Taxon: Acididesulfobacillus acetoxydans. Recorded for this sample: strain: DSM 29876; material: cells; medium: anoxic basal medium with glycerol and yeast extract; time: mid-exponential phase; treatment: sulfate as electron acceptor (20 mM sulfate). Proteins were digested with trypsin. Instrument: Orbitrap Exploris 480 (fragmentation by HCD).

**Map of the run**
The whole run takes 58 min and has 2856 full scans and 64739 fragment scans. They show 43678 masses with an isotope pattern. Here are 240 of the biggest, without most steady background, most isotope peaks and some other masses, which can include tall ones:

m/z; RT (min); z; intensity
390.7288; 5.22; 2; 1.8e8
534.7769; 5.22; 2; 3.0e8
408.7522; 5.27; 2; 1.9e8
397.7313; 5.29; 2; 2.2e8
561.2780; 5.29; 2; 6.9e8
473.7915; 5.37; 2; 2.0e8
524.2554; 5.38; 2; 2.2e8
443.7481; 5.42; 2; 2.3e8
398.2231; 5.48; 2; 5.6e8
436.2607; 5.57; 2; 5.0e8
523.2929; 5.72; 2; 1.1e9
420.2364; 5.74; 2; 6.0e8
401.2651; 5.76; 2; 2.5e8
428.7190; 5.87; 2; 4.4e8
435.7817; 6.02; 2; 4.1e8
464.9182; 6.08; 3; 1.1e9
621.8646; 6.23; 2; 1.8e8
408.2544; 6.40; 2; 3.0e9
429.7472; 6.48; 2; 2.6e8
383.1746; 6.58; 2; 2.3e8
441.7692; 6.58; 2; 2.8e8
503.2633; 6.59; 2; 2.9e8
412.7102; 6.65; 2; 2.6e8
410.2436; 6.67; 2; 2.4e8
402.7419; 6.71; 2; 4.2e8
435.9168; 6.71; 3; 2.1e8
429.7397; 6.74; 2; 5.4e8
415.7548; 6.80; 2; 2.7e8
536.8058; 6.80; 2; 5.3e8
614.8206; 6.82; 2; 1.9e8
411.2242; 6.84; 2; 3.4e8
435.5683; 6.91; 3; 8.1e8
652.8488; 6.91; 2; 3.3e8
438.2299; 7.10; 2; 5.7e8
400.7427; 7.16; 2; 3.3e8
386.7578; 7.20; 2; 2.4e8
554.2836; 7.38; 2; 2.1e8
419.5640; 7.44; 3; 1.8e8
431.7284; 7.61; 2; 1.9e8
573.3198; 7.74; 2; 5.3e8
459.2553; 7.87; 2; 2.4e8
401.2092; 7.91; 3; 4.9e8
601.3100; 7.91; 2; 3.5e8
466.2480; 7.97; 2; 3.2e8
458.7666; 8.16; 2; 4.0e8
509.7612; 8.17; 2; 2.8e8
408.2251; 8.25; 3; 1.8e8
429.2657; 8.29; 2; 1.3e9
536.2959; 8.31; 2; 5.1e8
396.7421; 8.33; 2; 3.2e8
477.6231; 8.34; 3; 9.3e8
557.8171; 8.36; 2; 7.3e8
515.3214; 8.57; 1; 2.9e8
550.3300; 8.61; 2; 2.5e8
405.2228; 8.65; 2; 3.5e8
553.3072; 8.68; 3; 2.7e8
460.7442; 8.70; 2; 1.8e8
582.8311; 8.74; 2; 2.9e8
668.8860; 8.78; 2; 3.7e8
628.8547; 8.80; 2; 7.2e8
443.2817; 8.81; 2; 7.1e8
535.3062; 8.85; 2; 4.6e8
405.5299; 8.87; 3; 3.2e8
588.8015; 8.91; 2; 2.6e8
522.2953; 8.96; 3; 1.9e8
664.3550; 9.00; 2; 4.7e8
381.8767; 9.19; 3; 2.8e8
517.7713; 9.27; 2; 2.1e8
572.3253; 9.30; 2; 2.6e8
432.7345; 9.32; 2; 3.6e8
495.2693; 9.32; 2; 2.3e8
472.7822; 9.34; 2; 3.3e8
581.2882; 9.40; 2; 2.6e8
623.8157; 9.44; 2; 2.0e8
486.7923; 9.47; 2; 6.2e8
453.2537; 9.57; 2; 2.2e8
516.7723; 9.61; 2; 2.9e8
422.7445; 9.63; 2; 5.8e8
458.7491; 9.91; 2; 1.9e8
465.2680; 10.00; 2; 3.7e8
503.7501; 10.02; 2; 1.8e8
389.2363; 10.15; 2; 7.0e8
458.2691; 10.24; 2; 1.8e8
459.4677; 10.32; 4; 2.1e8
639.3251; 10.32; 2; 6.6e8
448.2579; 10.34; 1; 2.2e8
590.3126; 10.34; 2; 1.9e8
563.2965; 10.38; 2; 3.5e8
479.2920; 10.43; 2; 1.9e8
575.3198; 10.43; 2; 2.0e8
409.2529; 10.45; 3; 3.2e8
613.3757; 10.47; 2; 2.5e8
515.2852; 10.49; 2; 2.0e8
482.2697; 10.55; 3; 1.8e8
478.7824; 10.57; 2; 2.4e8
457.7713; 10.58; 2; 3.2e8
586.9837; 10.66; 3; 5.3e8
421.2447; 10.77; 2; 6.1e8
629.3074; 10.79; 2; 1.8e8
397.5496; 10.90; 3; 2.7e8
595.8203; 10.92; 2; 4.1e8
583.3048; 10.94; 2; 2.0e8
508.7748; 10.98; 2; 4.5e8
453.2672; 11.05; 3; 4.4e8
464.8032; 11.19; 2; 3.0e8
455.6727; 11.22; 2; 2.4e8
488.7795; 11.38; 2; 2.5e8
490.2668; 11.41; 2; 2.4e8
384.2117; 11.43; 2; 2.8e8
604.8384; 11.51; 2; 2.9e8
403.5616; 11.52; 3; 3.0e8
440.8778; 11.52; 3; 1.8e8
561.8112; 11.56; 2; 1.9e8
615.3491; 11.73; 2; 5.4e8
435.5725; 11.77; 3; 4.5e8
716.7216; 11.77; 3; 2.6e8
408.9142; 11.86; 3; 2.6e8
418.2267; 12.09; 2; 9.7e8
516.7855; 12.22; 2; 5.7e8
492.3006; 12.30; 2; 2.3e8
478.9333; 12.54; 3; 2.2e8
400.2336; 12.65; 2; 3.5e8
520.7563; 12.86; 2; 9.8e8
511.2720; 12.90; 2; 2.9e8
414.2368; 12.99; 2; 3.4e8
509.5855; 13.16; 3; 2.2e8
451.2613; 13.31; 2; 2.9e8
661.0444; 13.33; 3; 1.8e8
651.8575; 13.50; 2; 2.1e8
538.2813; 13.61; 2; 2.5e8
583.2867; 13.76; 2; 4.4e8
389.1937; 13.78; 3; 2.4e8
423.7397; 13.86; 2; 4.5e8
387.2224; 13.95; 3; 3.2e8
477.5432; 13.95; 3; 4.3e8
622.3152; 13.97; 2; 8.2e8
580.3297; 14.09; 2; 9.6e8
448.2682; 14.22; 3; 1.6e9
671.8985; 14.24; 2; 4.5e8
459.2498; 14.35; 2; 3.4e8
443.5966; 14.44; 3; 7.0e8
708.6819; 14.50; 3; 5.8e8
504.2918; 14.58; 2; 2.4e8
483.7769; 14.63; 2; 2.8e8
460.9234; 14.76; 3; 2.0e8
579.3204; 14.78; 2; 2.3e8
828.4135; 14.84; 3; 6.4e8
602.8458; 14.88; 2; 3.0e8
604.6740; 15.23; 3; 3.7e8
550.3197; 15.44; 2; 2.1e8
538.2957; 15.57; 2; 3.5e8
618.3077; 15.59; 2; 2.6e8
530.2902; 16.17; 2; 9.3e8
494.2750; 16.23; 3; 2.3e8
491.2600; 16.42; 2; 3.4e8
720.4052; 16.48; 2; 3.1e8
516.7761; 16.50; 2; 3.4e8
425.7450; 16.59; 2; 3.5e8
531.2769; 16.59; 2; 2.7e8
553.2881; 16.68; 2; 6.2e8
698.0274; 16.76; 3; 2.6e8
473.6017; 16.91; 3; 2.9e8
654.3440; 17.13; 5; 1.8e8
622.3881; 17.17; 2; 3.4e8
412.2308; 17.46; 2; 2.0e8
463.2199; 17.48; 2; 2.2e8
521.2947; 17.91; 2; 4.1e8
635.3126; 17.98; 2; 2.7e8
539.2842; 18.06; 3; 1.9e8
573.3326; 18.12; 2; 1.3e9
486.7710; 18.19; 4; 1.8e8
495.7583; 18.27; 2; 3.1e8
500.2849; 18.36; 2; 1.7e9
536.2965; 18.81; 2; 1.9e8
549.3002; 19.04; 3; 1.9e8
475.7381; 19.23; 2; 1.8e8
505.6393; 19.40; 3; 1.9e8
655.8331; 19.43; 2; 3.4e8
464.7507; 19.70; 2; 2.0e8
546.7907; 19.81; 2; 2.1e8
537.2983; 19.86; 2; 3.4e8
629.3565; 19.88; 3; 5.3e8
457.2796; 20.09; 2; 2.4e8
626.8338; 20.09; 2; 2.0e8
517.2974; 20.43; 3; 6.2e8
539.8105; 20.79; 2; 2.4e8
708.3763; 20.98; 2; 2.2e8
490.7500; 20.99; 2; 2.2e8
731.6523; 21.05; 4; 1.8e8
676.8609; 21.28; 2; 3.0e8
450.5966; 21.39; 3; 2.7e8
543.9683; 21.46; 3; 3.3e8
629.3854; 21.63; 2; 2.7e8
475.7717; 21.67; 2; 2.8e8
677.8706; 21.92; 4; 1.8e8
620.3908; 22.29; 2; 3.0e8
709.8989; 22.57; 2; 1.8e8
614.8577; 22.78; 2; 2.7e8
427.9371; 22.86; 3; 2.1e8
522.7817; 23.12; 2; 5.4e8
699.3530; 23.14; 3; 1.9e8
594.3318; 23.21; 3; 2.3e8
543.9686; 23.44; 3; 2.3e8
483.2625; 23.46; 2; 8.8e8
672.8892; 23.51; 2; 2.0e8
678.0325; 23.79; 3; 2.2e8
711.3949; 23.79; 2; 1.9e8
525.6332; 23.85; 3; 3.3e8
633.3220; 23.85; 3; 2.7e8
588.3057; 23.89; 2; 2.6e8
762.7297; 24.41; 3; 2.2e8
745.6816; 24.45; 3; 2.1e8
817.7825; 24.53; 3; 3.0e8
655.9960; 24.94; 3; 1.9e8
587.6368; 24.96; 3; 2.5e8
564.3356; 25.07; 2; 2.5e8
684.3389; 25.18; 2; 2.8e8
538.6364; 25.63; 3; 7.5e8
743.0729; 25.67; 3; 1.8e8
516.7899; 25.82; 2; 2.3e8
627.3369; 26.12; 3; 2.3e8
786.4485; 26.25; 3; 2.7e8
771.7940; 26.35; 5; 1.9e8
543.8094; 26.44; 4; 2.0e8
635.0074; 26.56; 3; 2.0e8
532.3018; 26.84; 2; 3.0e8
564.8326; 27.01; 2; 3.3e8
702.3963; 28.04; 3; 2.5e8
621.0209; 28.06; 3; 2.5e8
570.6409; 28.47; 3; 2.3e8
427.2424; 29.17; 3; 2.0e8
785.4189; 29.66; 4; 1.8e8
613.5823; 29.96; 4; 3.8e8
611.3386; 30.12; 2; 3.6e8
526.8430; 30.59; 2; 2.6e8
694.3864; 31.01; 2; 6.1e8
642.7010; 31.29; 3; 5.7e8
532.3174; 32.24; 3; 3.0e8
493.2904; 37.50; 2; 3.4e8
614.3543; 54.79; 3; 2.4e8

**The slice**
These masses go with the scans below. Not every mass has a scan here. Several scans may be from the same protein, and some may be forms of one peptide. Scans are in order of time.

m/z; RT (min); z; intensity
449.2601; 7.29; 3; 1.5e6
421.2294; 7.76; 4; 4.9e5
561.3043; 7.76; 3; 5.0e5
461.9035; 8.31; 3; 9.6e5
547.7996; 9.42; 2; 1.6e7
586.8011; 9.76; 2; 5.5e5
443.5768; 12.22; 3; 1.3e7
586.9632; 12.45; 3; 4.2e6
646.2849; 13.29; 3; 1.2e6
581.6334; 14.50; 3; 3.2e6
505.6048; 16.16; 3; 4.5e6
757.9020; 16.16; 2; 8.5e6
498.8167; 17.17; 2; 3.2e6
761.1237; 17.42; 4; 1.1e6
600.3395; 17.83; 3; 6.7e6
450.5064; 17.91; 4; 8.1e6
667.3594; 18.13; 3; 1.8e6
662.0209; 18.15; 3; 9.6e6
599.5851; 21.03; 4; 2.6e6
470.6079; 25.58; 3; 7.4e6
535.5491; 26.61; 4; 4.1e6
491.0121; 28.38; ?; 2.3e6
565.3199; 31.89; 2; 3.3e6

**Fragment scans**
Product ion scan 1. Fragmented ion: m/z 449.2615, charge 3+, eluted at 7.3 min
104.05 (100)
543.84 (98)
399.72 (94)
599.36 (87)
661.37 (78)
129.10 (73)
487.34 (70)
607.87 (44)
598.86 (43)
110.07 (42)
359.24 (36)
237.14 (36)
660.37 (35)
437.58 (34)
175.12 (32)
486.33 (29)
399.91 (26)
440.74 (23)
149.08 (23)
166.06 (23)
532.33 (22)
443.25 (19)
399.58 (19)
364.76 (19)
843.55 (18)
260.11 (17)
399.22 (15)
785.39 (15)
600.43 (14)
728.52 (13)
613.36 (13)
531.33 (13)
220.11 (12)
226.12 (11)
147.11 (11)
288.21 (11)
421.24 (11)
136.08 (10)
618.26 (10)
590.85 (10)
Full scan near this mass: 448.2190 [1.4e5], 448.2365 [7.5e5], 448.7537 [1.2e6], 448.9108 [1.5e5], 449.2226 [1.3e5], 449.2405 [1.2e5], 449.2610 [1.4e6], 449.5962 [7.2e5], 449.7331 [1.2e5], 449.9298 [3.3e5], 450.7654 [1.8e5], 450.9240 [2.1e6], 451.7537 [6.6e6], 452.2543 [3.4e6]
Sequence: MQDKDKIKALR - 0.99
Protein: Myo-inositol 2-dehydrogenase (DEACI_0262, A0A8S0XAA5)
Fragment ions: 175.12 (y1) | 288.21 (y2) | 359.24 (y3) | 487.34 (y4) | 600.43 (y5) | 728.52 (y6) | 364.76 (y6^2+) | 843.55 (y7) | 486.33 (y8^2+) | 543.84 (y9^2+) | 607.87 (y10^2+) | 260.11 (b2) | 618.26 (b5) | 598.86 (y10-18^2+) | 599.36 (y10-17^2+) | 104.05 (immonium M)

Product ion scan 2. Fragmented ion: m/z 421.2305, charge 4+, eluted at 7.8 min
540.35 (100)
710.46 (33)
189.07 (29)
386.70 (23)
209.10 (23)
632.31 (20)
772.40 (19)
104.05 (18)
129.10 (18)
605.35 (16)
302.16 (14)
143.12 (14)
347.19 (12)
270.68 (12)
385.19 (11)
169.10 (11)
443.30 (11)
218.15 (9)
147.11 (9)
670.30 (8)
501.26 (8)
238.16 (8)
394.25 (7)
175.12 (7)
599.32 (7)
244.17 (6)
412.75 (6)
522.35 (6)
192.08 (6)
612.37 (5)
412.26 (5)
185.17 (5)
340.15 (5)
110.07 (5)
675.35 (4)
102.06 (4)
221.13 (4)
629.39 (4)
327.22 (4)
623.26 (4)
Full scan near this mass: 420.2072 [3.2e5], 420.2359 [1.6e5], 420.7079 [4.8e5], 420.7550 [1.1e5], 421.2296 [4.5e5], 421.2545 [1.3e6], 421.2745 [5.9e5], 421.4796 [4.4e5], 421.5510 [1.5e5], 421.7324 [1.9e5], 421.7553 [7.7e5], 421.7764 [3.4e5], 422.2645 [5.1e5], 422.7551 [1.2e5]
Sequence: AVKEGGTPAVPGEEGRK - 0.90
Protein: Myo-inositol 2-dehydrogenase (DEACI_0262, A0A8S0XAA5)
Fragment ions: 147.11 (y1) | 675.35 (y6) | 772.40 (y7) | 386.70 (y7^2+) | 347.19 (y10^3+) | 599.32 (y12^2+) | 129.10 (y1-18) | 143.12 (a2) | 102.06 (immonium E)
Likely co-fragmented peptide: MGLPPAKK (2+), giving 189.07 (b2) | 302.16 (b3) | 443.30 (y4) | 540.35 (y5) | 710.46 (y7)

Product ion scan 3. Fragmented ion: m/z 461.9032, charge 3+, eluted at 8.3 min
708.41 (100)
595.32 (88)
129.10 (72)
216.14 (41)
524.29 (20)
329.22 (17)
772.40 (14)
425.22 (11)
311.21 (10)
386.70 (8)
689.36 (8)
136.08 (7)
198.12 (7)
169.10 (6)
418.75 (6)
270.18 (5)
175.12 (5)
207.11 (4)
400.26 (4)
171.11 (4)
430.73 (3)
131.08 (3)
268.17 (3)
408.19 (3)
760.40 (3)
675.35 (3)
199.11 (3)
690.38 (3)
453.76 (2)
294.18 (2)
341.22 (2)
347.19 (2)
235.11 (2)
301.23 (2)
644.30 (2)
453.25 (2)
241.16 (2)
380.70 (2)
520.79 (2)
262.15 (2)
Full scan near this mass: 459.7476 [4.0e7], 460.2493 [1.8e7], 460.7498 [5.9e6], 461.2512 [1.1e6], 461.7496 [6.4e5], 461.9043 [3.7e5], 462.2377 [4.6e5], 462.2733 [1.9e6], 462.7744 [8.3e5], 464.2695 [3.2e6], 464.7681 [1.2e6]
Against scan 2, this peptide measures about 298.21 Da lighter. The peaks in common include scan 2's y6, y7 and y7^2+.
Sequence: EGGTPAVPGEEGRK - 0.60
Protein: Myo-inositol 2-dehydrogenase (DEACI_0262, A0A8S0XAA5), if the peptide is right
Fragment ions: 675.35 (y6) | 772.40 (y7) | 386.70 (y7^2+) | 129.10 (y1-18)
Likely co-fragmented peptide: SKIAVYSR (2+), giving 175.12 (y1) | 216.14 (b2) | 329.22 (b3) | 400.26 (b4) | 425.22 (y3) | 524.29 (y4) | 595.32 (y5) | 708.41 (y6)

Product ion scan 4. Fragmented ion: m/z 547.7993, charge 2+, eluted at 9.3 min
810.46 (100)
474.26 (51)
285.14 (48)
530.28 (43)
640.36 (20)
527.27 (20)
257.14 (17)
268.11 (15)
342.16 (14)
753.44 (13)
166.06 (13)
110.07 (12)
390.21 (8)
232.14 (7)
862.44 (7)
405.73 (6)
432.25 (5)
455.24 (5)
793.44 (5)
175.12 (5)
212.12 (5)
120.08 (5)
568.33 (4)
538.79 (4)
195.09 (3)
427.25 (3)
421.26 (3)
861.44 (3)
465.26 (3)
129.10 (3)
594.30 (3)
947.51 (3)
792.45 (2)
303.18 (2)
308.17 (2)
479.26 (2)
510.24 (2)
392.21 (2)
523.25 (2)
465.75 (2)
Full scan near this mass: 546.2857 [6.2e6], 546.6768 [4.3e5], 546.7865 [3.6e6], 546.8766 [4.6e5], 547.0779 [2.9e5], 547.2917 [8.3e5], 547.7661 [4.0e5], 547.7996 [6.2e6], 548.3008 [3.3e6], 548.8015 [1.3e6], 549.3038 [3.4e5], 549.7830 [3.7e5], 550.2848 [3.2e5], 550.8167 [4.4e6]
Sequence: FHGLLHSGAR - 0.99
Protein: glycerol-3-phosphate dehydrogenase (DEACI_1301, A0A8S0W2E3)
Fragment ions: 175.12 (y1) | 303.18 (y3) | 390.21 (y4) | 527.27 (y5) | 640.36 (y6) | 753.44 (y7) | 810.46 (y8) | 405.73 (y8^2+) | 947.51 (y9) | 474.26 (y9^2+) | 285.14 (b2) | 342.16 (b3) | 455.24 (b4) | 568.33 (b5) | 510.24 (y5-17) | 792.45 (y8-18) | 793.44 (y8-17) | 465.26 (y9-18^2+) | 465.75 (y9-17^2+) | 257.14 (a2) | 427.25 (a4) | 538.79 (p-18^2+) | 195.09 (HG internal) | 308.17 (HGL internal) | 421.26 (HGLL internal) | 110.07 (immonium H) | 120.08 (immonium F)

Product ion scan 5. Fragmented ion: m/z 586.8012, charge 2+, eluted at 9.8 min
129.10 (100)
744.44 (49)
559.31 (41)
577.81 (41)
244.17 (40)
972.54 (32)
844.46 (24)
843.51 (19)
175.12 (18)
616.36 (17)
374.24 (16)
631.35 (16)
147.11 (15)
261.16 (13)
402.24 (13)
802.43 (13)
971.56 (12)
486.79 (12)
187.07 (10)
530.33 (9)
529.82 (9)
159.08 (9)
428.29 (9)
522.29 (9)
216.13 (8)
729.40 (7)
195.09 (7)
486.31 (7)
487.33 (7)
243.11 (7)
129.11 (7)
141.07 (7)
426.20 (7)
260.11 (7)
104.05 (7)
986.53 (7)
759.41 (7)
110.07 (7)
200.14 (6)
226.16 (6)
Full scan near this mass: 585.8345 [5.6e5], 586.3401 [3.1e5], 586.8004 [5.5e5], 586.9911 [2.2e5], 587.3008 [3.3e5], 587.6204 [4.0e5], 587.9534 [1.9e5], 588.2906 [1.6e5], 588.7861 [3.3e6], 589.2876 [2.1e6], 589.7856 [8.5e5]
Sequence: GENQQEILNK - 0.99
Protein: Metal-sensitive transcriptional repressor (DEACI_2022, A0A8S0XCA2)
Fragment ions: 147.11 (y1) | 261.16 (y2) | 374.24 (y3) | 487.33 (y4) | 616.36 (y5) | 744.44 (y6) | 986.53 (y8) | 187.07 (b2) | 129.10 (y1-18) | 159.08 (a2)

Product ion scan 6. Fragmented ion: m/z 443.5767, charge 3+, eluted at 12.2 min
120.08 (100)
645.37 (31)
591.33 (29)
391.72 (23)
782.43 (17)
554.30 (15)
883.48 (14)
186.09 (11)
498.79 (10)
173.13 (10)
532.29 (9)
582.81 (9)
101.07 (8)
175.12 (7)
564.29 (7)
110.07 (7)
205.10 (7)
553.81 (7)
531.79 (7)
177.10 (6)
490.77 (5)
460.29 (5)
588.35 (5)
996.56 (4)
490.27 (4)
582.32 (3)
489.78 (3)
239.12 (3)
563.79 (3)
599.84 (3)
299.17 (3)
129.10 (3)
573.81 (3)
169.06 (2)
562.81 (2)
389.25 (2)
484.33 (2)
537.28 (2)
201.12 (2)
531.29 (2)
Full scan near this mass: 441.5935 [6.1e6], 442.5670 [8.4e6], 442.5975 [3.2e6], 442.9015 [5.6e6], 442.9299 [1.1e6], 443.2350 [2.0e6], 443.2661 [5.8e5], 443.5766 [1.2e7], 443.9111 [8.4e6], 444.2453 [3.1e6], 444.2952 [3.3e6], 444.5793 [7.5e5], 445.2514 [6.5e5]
Sequence: FGQLTHGQATIR - 0.99
Protein: Myo-inositol 2-dehydrogenase (DEACI_0262, A0A8S0XAA5)
Fragment ions: 175.12 (y1) | 389.25 (y3) | 460.29 (y4) | 588.35 (y5) | 645.37 (y6) | 782.43 (y7) | 391.72 (y7^2+) | 883.48 (y8) | 996.56 (y9) | 498.79 (y9^2+) | 562.81 (y10^2+) | 591.33 (y11^2+) | 205.10 (b2) | 489.78 (y9-18^2+) | 490.27 (y9-17^2+) | 553.81 (y10-18^2+) | 554.30 (y10-17^2+) | 582.32 (y11-18^2+) | 582.81 (y11-17^2+) | 177.10 (a2) | 186.09 (GQ internal) | 239.12 (TH internal) | 299.17 (GQL internal) | 101.07 (immonium Q) | 110.07 (immonium H) | 120.08 (immonium F) | 490.77 (y9-17^2+ iso1)

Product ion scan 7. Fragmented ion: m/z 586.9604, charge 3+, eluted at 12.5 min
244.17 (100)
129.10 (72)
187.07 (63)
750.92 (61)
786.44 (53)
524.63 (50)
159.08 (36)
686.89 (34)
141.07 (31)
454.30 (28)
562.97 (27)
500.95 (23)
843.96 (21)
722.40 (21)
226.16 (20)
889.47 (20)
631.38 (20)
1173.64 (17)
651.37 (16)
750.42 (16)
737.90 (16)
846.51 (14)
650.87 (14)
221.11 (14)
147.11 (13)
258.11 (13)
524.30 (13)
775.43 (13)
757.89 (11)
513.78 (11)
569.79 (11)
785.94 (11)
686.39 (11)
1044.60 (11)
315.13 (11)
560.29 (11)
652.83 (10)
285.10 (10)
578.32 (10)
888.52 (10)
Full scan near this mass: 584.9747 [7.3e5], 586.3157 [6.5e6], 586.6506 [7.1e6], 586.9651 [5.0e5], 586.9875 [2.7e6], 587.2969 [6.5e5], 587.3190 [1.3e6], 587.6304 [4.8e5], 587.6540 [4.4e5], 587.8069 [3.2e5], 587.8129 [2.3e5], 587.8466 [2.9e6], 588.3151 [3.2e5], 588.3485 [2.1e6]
Sequence: M(+15.99)HSVDPTESKEILTR - 0.90
Protein: Metal-sensitive transcriptional repressor (DEACI_2022, A0A8S0XCA2)
Fragment ions: 631.38 (y5) | 846.51 (y7) | 1173.64 (y10) | 737.90 (y13^2+) | 285.10 (b2) | 578.32 (y10-18^2+) | 221.11 (b2-64)

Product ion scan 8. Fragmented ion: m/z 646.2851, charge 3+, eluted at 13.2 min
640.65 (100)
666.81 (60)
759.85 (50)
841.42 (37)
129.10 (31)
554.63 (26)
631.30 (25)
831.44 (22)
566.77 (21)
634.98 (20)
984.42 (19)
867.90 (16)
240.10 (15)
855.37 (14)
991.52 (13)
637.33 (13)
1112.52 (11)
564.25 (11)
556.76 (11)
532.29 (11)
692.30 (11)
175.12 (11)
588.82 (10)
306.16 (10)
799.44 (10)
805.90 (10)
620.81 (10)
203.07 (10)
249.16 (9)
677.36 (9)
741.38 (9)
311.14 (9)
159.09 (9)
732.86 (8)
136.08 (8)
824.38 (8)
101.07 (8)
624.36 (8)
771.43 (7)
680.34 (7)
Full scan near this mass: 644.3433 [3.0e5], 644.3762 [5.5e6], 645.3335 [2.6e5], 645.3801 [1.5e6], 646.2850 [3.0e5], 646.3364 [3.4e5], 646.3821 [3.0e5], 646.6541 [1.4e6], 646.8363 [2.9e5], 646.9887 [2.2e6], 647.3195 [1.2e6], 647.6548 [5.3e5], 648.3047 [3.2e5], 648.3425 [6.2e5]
Sequence: SDSEWAEGSEGGRVEEGR - 0.90
Protein: glycerol-3-phosphate dehydrogenase (DEACI_1301, A0A8S0W2E3)
Fragment ions: 175.12 (y1) | 566.77 (y11^2+) | 631.30 (y12^2+) | 666.81 (y13^2+) | 759.85 (y14^2+) | 824.38 (y15^2+) | 867.90 (y16^2+) | 203.07 (b2) | 159.09 (immonium W)

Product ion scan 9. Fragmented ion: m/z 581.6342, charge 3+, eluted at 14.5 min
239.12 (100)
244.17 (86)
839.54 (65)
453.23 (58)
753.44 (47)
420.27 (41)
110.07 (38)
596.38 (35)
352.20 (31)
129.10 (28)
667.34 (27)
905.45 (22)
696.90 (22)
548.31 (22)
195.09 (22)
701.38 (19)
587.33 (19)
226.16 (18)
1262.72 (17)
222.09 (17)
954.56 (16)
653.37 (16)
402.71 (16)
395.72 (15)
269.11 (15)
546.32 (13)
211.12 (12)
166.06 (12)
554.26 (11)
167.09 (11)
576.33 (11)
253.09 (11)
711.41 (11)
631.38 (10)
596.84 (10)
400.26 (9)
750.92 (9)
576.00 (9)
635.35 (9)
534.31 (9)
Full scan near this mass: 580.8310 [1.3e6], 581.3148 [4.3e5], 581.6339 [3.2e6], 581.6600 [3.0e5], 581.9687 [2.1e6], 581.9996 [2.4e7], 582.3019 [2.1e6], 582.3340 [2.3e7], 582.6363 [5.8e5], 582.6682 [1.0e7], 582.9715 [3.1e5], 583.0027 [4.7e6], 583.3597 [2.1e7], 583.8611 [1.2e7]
Sequence: MHSVDPTESKEILTR - 0.60
Protein: Metal-sensitive transcriptional repressor (DEACI_2022, A0A8S0XCA2), if the peptide is right
Fragment ions: 631.38 (y5) | 587.33 (y10^2+) | 269.11 (b2) | 110.07 (immonium H)
Likely co-fragmented peptide: THLSLTHDPTLKGVPK (3+), giving 239.12 (b2) | 244.17 (y2) | 352.20 (b3) | 400.26 (y4) | 839.54 (y8) | 905.45 (b8) | 954.56 (y9)

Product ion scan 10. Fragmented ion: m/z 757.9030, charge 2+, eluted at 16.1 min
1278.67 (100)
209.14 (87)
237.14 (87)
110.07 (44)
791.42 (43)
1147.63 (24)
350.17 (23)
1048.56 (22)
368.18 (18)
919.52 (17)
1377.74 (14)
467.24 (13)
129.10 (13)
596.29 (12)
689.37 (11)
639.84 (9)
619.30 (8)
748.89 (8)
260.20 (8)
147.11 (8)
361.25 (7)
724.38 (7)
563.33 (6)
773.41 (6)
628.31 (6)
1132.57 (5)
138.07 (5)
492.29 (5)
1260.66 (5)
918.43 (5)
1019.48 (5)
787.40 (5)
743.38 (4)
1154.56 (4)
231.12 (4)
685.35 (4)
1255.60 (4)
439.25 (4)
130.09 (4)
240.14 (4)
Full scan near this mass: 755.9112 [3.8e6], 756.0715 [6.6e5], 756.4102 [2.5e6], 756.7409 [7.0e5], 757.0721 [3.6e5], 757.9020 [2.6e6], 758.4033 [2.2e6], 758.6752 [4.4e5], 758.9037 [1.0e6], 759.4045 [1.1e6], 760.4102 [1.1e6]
Sequence: HVMVEKPMAMTLK - 0.99
Protein: Myo-inositol 2-dehydrogenase (DEACI_0262, A0A8S0XAA5)
Fragment ions: 147.11 (y1) | 260.20 (y2) | 361.25 (y3) | 492.29 (y4) | 563.33 (y5) | 791.42 (y7) | 919.52 (y8) | 1048.56 (y9) | 1147.63 (y10) | 1278.67 (y11) | 639.84 (y11^2+) | 1377.74 (y12) | 689.37 (y12^2+) | 237.14 (b2) | 368.18 (b3) | 467.24 (b4) | 596.29 (b5) | 724.38 (b6) | 1154.56 (b10) | 1255.60 (b11) | 628.31 (b11^2+) | 129.10 (y1-18) | 130.09 (y1-17) | 773.41 (y7-18) | 1260.66 (y11-18) | 350.17 (b3-18) | 619.30 (b11-18^2+) | 209.14 (a2) | 439.25 (a4) | 748.89 (p-18^2+) | 231.12 (VM internal) | 110.07 (immonium H)

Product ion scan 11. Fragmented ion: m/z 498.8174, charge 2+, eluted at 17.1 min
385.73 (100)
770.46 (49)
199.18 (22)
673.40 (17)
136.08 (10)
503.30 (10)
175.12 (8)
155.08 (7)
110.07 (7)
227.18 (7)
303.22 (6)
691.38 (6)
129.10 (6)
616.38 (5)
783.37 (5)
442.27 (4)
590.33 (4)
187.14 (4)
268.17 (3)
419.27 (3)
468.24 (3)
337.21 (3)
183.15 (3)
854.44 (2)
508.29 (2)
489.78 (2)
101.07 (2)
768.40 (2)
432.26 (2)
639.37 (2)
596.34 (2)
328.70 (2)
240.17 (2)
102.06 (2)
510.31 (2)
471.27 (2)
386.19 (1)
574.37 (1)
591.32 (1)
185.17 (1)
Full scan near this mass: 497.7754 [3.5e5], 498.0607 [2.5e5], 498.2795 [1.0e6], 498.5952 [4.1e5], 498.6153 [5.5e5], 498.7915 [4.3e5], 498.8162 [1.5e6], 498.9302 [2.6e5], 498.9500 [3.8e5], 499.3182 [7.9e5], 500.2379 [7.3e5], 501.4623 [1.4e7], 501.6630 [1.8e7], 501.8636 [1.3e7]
Sequence: LLPGIAEKR - 0.99
Protein: glycerol-3-phosphate dehydrogenase (DEACI_1301, A0A8S0W2E3)
Fragment ions: 175.12 (y1) | 303.22 (y2) | 432.26 (y3) | 503.30 (y4) | 616.38 (y5) | 673.40 (y6) | 337.21 (y6^2+) | 770.46 (y7) | 385.73 (y7^2+) | 442.27 (y8^2+) | 227.18 (b2) | 199.18 (a2) | 155.08 (PG internal) | 268.17 (LPG internal) | 596.34 (PGIAEK internal) | 102.06 (immonium E)

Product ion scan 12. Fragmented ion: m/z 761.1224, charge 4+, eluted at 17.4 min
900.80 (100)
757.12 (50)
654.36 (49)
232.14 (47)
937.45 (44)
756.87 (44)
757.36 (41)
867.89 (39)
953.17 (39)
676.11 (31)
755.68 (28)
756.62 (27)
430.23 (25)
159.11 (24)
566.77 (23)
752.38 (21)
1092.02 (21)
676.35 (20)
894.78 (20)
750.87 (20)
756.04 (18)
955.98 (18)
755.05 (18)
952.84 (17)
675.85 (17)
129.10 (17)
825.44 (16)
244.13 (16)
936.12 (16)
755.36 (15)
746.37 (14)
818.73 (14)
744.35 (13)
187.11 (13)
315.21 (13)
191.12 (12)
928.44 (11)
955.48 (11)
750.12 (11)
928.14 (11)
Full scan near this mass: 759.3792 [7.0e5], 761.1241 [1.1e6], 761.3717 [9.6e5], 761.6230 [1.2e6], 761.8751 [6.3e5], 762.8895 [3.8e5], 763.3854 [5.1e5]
Sequence: AFAGVRPLHRSDSEWAEGSEGGRVEEGR - 0.60
Protein: glycerol-3-phosphate dehydrogenase (DEACI_1301, A0A8S0W2E3), if the peptide is right
Fragment ions: 232.14 (y2) | 430.23 (y8^2+) | 566.77 (y11^2+) | 867.89 (y16^2+) | 654.36 (b12^2+) | 955.48 (b17^2+) | 1092.02 (b20^2+) | 937.45 (b26^3+) | 191.12 (a2) | 756.62 (p-18^4+) | 756.87 (p-17^4+) | 757.12 (p-17^4+ iso1) | 955.98 (b17^2+ iso1)

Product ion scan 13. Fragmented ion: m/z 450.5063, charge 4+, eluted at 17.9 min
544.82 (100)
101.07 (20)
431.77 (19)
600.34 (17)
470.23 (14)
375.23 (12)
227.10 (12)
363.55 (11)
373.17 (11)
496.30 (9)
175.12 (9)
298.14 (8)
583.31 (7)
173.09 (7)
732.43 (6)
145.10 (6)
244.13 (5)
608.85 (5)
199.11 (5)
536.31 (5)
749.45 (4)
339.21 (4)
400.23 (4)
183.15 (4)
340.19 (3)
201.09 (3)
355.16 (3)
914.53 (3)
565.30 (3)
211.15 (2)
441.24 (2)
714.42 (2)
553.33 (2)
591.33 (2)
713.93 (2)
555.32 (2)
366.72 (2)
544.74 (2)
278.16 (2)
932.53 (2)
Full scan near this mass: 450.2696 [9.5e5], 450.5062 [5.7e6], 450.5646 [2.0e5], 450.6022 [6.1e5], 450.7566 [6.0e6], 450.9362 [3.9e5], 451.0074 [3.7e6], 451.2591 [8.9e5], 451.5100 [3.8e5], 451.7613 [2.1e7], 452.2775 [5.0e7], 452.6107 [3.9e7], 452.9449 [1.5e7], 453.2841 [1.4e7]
Sequence: TAAEPLQPELPAHLRR - 0.99
Protein: glycerol-3-phosphate dehydrogenase (DEACI_1301, A0A8S0W2E3)
Fragment ions: 175.12 (y1) | 749.45 (y6) | 375.23 (y6^2+) | 431.77 (y7^2+) | 496.30 (y8^2+) | 544.82 (y9^2+) | 363.55 (y9^3+) | 608.85 (y10^2+) | 173.09 (b2) | 244.13 (b3) | 373.17 (b4) | 470.23 (b5) | 583.31 (b6) | 732.43 (y6-17) | 366.72 (y6-17^2+) | 536.31 (y9-17^2+) | 600.34 (y10-17^2+) | 355.16 (b4-18) | 565.30 (b6-18) | 145.10 (a2) | 555.32 (a6) | 183.15 (PL-28 internal) | 199.11 (EP-28 internal) | 201.09 (AE internal) | 211.15 (PL internal) | 227.10 (EP internal) | 298.14 (AEP internal) | 339.21 (PLQ internal) | 340.19 (EPL internal) | 101.07 (immonium Q)

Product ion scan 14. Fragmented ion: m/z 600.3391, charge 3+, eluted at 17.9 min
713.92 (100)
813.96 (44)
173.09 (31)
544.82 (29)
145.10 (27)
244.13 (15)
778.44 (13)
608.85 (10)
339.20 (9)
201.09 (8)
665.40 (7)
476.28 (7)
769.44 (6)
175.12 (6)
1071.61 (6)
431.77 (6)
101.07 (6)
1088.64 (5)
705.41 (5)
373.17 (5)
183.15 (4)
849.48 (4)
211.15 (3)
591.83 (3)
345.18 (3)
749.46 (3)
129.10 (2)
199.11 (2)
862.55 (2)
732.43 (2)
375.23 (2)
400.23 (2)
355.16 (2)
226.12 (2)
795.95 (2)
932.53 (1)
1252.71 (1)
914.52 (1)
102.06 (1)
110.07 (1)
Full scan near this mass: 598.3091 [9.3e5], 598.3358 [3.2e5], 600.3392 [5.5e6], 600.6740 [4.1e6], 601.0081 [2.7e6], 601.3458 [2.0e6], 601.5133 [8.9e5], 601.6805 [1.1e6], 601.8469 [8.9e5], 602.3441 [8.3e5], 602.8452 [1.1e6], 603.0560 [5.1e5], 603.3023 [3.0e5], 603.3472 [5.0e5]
The same neutral mass as scan 13, at another charge and at about the same time. Recurring here: that scan's b3, b4, y1, y6, y6^2+, y7^2+, y9^2+ and y10^2+.
Sequence: TAAEPLQPELPAHLRR - 0.99
Protein: glycerol-3-phosphate dehydrogenase (DEACI_1301, A0A8S0W2E3)
Fragment ions: 175.12 (y1) | 749.46 (y6) | 375.23 (y6^2+) | 862.55 (y7) | 431.77 (y7^2+) | 1088.64 (y9) | 544.82 (y9^2+) | 608.85 (y10^2+) | 665.40 (y11^2+) | 713.92 (y12^2+) | 778.44 (y13^2+) | 813.96 (y14^2+) | 849.48 (y15^2+) | 173.09 (b2) | 244.13 (b3) | 373.17 (b4) | 732.43 (y6-17) | 1071.61 (y9-17) | 705.41 (y12-17^2+) | 769.44 (y13-18^2+) | 226.12 (b3-18) | 355.16 (b4-18) | 145.10 (a2) | 345.18 (a4) | 183.15 (PL-28 internal) | 201.09 (AE internal) | 211.15 (PL internal) | 339.20 (PLQ internal) | 101.07 (immonium Q) | 102.06 (immonium E) | 110.07 (immonium H)

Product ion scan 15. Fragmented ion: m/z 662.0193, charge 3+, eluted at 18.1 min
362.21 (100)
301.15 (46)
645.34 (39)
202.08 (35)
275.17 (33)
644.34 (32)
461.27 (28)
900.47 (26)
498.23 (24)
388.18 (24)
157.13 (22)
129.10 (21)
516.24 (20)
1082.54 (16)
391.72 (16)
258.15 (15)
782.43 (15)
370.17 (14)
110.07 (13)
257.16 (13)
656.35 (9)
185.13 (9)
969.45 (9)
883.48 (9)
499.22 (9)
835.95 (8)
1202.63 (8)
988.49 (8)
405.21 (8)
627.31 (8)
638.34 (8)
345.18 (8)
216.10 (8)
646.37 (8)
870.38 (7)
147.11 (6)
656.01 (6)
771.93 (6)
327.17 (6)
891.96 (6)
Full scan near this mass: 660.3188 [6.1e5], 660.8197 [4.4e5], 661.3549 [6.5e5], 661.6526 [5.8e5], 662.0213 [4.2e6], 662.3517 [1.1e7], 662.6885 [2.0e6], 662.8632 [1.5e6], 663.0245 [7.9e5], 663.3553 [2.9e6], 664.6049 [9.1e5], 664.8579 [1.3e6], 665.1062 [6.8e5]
Compared with scan 6, this peptide measures about 655.33 Da heavier. Shared peaks include that scan's y7, y7^2+ and y8.
Sequence: ALEEGRFGQLTHGQATIR - 0.90
Protein: Myo-inositol 2-dehydrogenase (DEACI_0262, A0A8S0XAA5)
Fragment ions: 782.43 (y7) | 391.72 (y7^2+) | 883.48 (y8) | 835.95 (y15^2+) | 900.47 (y16^2+) | 638.34 (y17^3+) | 185.13 (b2) | 656.35 (b6) | 988.49 (b9) | 1202.63 (b11) | 891.96 (y16-17^2+) | 157.13 (a2) | 656.01 (p-18^3+) | 301.15 (QAT internal) | 110.07 (immonium H)

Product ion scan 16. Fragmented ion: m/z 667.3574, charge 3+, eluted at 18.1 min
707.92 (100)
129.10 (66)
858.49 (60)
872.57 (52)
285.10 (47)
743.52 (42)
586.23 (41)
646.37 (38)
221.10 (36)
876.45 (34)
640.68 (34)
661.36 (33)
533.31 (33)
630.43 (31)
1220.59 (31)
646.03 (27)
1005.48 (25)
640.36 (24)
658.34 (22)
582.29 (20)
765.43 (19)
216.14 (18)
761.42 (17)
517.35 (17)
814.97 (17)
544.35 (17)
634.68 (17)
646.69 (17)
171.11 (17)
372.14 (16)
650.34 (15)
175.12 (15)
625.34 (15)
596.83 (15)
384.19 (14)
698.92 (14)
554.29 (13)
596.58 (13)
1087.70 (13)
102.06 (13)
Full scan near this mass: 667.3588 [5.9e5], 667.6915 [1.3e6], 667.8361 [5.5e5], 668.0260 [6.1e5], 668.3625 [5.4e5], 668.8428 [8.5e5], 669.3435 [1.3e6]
Compared with scan 7, the neutral mass is about 241.19 Da heavier. Recurring here: scan 7's b2. Shifted by that mass, divided by the ion's charge: that scan's y5 to 872.57 (y7 here), y7 to 1087.70 (y9 here), y13^2+ to 858.49 (y15^2+ here).
Sequence: M(+15.99)HSVDPTESKEILTRLK - 0.99
Protein: Metal-sensitive transcriptional repressor (DEACI_2022, A0A8S0XCA2)
Fragment ions: 517.35 (y4) | 630.43 (y5) | 743.52 (y6) | 872.57 (y7) | 1087.70 (y9) | 544.35 (y9^2+) | 707.92 (y12^2+) | 765.43 (y13^2+) | 814.97 (y14^2+) | 858.49 (y15^2+) | 285.10 (b2) | 372.14 (b3) | 586.23 (b5) | 129.10 (y1-18) | 698.92 (y12-18^2+) | 221.10 (b2-64) | 661.36 (p-18^3+) | 216.14 (SK internal) | 102.06 (immonium E)
Likely co-fragmented peptide: IGGTEDDISVTAR (2+), giving 171.11 (b2) | 175.12 (y1) | 533.31 (y5) | 761.42 (y7) | 876.45 (y8) | 1220.59 (y12)

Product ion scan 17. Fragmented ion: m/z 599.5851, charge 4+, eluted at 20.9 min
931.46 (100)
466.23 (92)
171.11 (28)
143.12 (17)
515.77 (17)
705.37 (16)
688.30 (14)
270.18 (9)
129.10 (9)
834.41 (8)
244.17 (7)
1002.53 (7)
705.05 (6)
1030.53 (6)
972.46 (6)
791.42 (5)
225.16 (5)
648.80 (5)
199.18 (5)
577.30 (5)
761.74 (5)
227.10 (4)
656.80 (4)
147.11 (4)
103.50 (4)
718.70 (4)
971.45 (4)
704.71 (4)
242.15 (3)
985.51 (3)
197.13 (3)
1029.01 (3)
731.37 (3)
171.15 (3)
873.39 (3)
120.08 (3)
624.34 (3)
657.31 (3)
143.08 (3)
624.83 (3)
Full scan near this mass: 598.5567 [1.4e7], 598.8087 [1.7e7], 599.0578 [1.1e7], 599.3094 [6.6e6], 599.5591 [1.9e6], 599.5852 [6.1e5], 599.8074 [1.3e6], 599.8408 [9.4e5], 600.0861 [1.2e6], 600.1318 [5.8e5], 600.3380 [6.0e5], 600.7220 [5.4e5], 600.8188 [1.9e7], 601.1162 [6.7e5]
Sequence: IGIAAAQAGKHVMVEKPMAMTLK - 0.60
Protein: Myo-inositol 2-dehydrogenase (DEACI_0262, A0A8S0XAA5), if the peptide is right
Fragment ions: 147.11 (y1) | 791.42 (y7) | 704.71 (y20^3+) | 171.11 (b2) | 129.10 (y1-18) | 143.12 (a2) | 705.05 (y20^3+ iso1)

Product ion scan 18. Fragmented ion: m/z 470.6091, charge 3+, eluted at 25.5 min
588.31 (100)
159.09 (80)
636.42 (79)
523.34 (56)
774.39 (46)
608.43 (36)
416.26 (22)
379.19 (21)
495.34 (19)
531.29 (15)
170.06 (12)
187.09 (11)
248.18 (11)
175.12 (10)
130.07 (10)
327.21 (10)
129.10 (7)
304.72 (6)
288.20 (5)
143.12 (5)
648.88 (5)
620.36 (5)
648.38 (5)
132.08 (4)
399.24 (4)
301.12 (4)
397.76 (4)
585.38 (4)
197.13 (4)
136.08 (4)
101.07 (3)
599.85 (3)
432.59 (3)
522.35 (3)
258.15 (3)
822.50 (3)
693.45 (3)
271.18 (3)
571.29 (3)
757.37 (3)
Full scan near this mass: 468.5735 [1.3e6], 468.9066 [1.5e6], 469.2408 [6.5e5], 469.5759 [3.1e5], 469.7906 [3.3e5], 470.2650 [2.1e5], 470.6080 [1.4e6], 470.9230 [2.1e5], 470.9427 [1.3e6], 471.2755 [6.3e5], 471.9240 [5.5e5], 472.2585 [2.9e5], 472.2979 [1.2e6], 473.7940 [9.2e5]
Sequence: GIRPVLWGDQLR - 0.99
Protein: glycerol-3-phosphate dehydrogenase (DEACI_1301, A0A8S0W2E3)
Fragment ions: 175.12 (y1) | 288.20 (y2) | 416.26 (y3) | 531.29 (y4) | 588.31 (y5) | 774.39 (y6) | 620.36 (y10^2+) | 327.21 (b3) | 523.34 (b5) | 636.42 (b6) | 822.50 (b7) | 271.18 (y2-17) | 399.24 (y3-17) | 571.29 (y5-17) | 379.19 (y6-17^2+) | 143.12 (a2) | 495.34 (a5) | 608.43 (a6) | 197.13 (PV internal) | 301.12 (GDQ internal) | 101.07 (immonium Q) | 159.09 (immonium W)

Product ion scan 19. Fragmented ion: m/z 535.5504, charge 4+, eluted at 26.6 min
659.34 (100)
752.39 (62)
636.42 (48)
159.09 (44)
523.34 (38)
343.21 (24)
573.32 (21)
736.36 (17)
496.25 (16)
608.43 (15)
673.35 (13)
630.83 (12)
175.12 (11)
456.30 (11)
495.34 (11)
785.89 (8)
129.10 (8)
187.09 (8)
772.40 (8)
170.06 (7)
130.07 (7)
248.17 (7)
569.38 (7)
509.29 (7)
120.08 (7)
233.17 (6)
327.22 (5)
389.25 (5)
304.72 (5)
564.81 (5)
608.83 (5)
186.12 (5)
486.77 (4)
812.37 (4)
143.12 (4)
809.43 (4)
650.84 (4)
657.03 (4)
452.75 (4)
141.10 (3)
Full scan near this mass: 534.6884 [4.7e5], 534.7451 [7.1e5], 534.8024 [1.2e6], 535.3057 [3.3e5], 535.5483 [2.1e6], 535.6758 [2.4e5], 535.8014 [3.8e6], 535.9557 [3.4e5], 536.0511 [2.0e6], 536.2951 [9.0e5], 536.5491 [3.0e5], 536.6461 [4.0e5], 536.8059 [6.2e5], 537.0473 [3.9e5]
Compared with scan 18, this peptide measures about 729.37 Da heavier. The peaks in common include scan 18's b3, b5, b6 and y1.
Sequence: GIRPVLWGDQLRETELTR - 0.99
Protein: glycerol-3-phosphate dehydrogenase (DEACI_1301, A0A8S0W2E3)
Fragment ions: 175.12 (y1) | 389.25 (y3) | 452.75 (y7^2+) | 509.29 (y8^2+) | 573.32 (y9^2+) | 630.83 (y10^2+) | 659.34 (y11^2+) | 752.39 (y12^2+) | 657.03 (y16^3+) | 327.22 (b3) | 523.34 (b5) | 636.42 (b6) | 186.12 (y3-18^2+) | 564.81 (y9-17^2+) | 650.84 (y11-17^2+) | 143.12 (a2) | 495.34 (a5) | 608.43 (a6) | 159.09 (immonium W)

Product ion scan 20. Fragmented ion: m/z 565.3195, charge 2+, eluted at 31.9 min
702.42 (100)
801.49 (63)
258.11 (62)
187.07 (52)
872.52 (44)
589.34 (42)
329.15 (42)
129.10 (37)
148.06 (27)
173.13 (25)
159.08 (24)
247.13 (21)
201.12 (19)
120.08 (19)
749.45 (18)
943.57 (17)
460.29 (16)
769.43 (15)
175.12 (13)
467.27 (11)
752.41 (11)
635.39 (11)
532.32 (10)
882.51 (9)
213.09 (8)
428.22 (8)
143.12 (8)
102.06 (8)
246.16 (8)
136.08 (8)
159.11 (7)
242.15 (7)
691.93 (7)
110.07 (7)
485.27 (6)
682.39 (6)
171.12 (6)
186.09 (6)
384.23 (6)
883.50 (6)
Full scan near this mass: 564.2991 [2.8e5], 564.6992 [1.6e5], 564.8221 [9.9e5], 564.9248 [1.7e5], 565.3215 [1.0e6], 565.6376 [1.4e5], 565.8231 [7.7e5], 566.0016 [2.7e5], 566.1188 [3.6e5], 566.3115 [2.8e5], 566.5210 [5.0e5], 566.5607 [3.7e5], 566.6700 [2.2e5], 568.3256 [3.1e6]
Sequence: DAAAVLETIAR - 0.99
Protein: glycerol-3-phosphate dehydrogenase (DEACI_1301, A0A8S0W2E3)
Fragment ions: 175.12 (y1) | 246.16 (y2) | 460.29 (y4) | 589.34 (y5) | 702.42 (y6) | 801.49 (y7) | 872.52 (y8) | 943.57 (y9) | 187.07 (b2) | 258.11 (b3) | 329.15 (b4) | 428.22 (b5) | 159.08 (a2) | 143.12 (AV-28 internal) | 171.12 (AV internal) | 242.15 (AAV internal) | 102.06 (immonium E)

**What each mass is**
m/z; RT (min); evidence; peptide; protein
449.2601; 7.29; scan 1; MQDKDKIKALR; Myo-inositol 2-dehydrogenase (A0A8S0XAA5)
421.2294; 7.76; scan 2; AVKEGGTPAVPGEEGRK; Myo-inositol 2-dehydrogenase (A0A8S0XAA5)
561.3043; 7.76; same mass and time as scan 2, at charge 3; AVKEGGTPAVPGEEGRK; Myo-inositol 2-dehydrogenase (A0A8S0XAA5)
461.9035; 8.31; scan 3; EGGTPAVPGEEGRK (uncertain); Myo-inositol 2-dehydrogenase (A0A8S0XAA5), if the peptide is right
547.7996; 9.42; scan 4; FHGLLHSGAR; glycerol-3-phosphate dehydrogenase (A0A8S0W2E3)
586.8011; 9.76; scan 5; GENQQEILNK; Metal-sensitive transcriptional repressor (A0A8S0XCA2)
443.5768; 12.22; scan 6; FGQLTHGQATIR; Myo-inositol 2-dehydrogenase (A0A8S0XAA5)
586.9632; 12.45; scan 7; M(+15.99)HSVDPTESKEILTR; Metal-sensitive transcriptional repressor (A0A8S0XCA2)
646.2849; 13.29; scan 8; SDSEWAEGSEGGRVEEGR; glycerol-3-phosphate dehydrogenase (A0A8S0W2E3)
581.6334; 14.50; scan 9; MHSVDPTESKEILTR (uncertain); Metal-sensitive transcriptional repressor (A0A8S0XCA2), if the peptide is right
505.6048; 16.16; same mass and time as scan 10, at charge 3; HVMVEKPMAMTLK; Myo-inositol 2-dehydrogenase (A0A8S0XAA5)
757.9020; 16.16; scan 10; HVMVEKPMAMTLK; Myo-inositol 2-dehydrogenase (A0A8S0XAA5)
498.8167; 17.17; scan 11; LLPGIAEKR; glycerol-3-phosphate dehydrogenase (A0A8S0W2E3)
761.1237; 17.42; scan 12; AFAGVRPLHRSDSEWAEGSEGGRVEEGR (uncertain); glycerol-3-phosphate dehydrogenase (A0A8S0W2E3), if the peptide is right
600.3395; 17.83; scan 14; TAAEPLQPELPAHLRR; glycerol-3-phosphate dehydrogenase (A0A8S0W2E3)
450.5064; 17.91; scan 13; TAAEPLQPELPAHLRR; glycerol-3-phosphate dehydrogenase (A0A8S0W2E3)
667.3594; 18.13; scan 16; M(+15.99)HSVDPTESKEILTRLK; Metal-sensitive transcriptional repressor (A0A8S0XCA2)
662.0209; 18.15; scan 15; ALEEGRFGQLTHGQATIR; Myo-inositol 2-dehydrogenase (A0A8S0XAA5)
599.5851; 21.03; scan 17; IGIAAAQAGKHVMVEKPMAMTLK (uncertain); Myo-inositol 2-dehydrogenase (A0A8S0XAA5), if the peptide is right
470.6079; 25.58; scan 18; GIRPVLWGDQLR; glycerol-3-phosphate dehydrogenase (A0A8S0W2E3)
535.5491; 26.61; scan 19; GIRPVLWGDQLRETELTR; glycerol-3-phosphate dehydrogenase (A0A8S0W2E3)
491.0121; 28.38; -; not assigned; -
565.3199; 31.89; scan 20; DAAAVLETIAR; glycerol-3-phosphate dehydrogenase (A0A8S0W2E3)

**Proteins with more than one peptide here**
- Scans 1, 2, 6, 10 and 15: 5 peptides of Myo-inositol 2-dehydrogenase (DEACI_0262, A0A8S0XAA5). These scans cover residues 1-11, 96-108, 142-159 and 310-326 of its 354 residues. Scans 3 and 17 may belong here too.
- Scans 4, 8, 11, 13, 14, 18, 19 and 20: 7 peptides of glycerol-3-phosphate dehydrogenase (DEACI_1301, A0A8S0W2E3). These scans cover residues 47-56, 293-301, 315-332, 388-403, 424-434 and 516-533 of its 549 residues. Scan 12 may belong here too.
- Scans 5, 7 and 16: 3 peptides of Metal-sensitive transcriptional repressor (DEACI_2022, A0A8S0XCA2). These scans cover residues 1-17 and 73-82 of its 92 residues. Scan 9 may belong here too.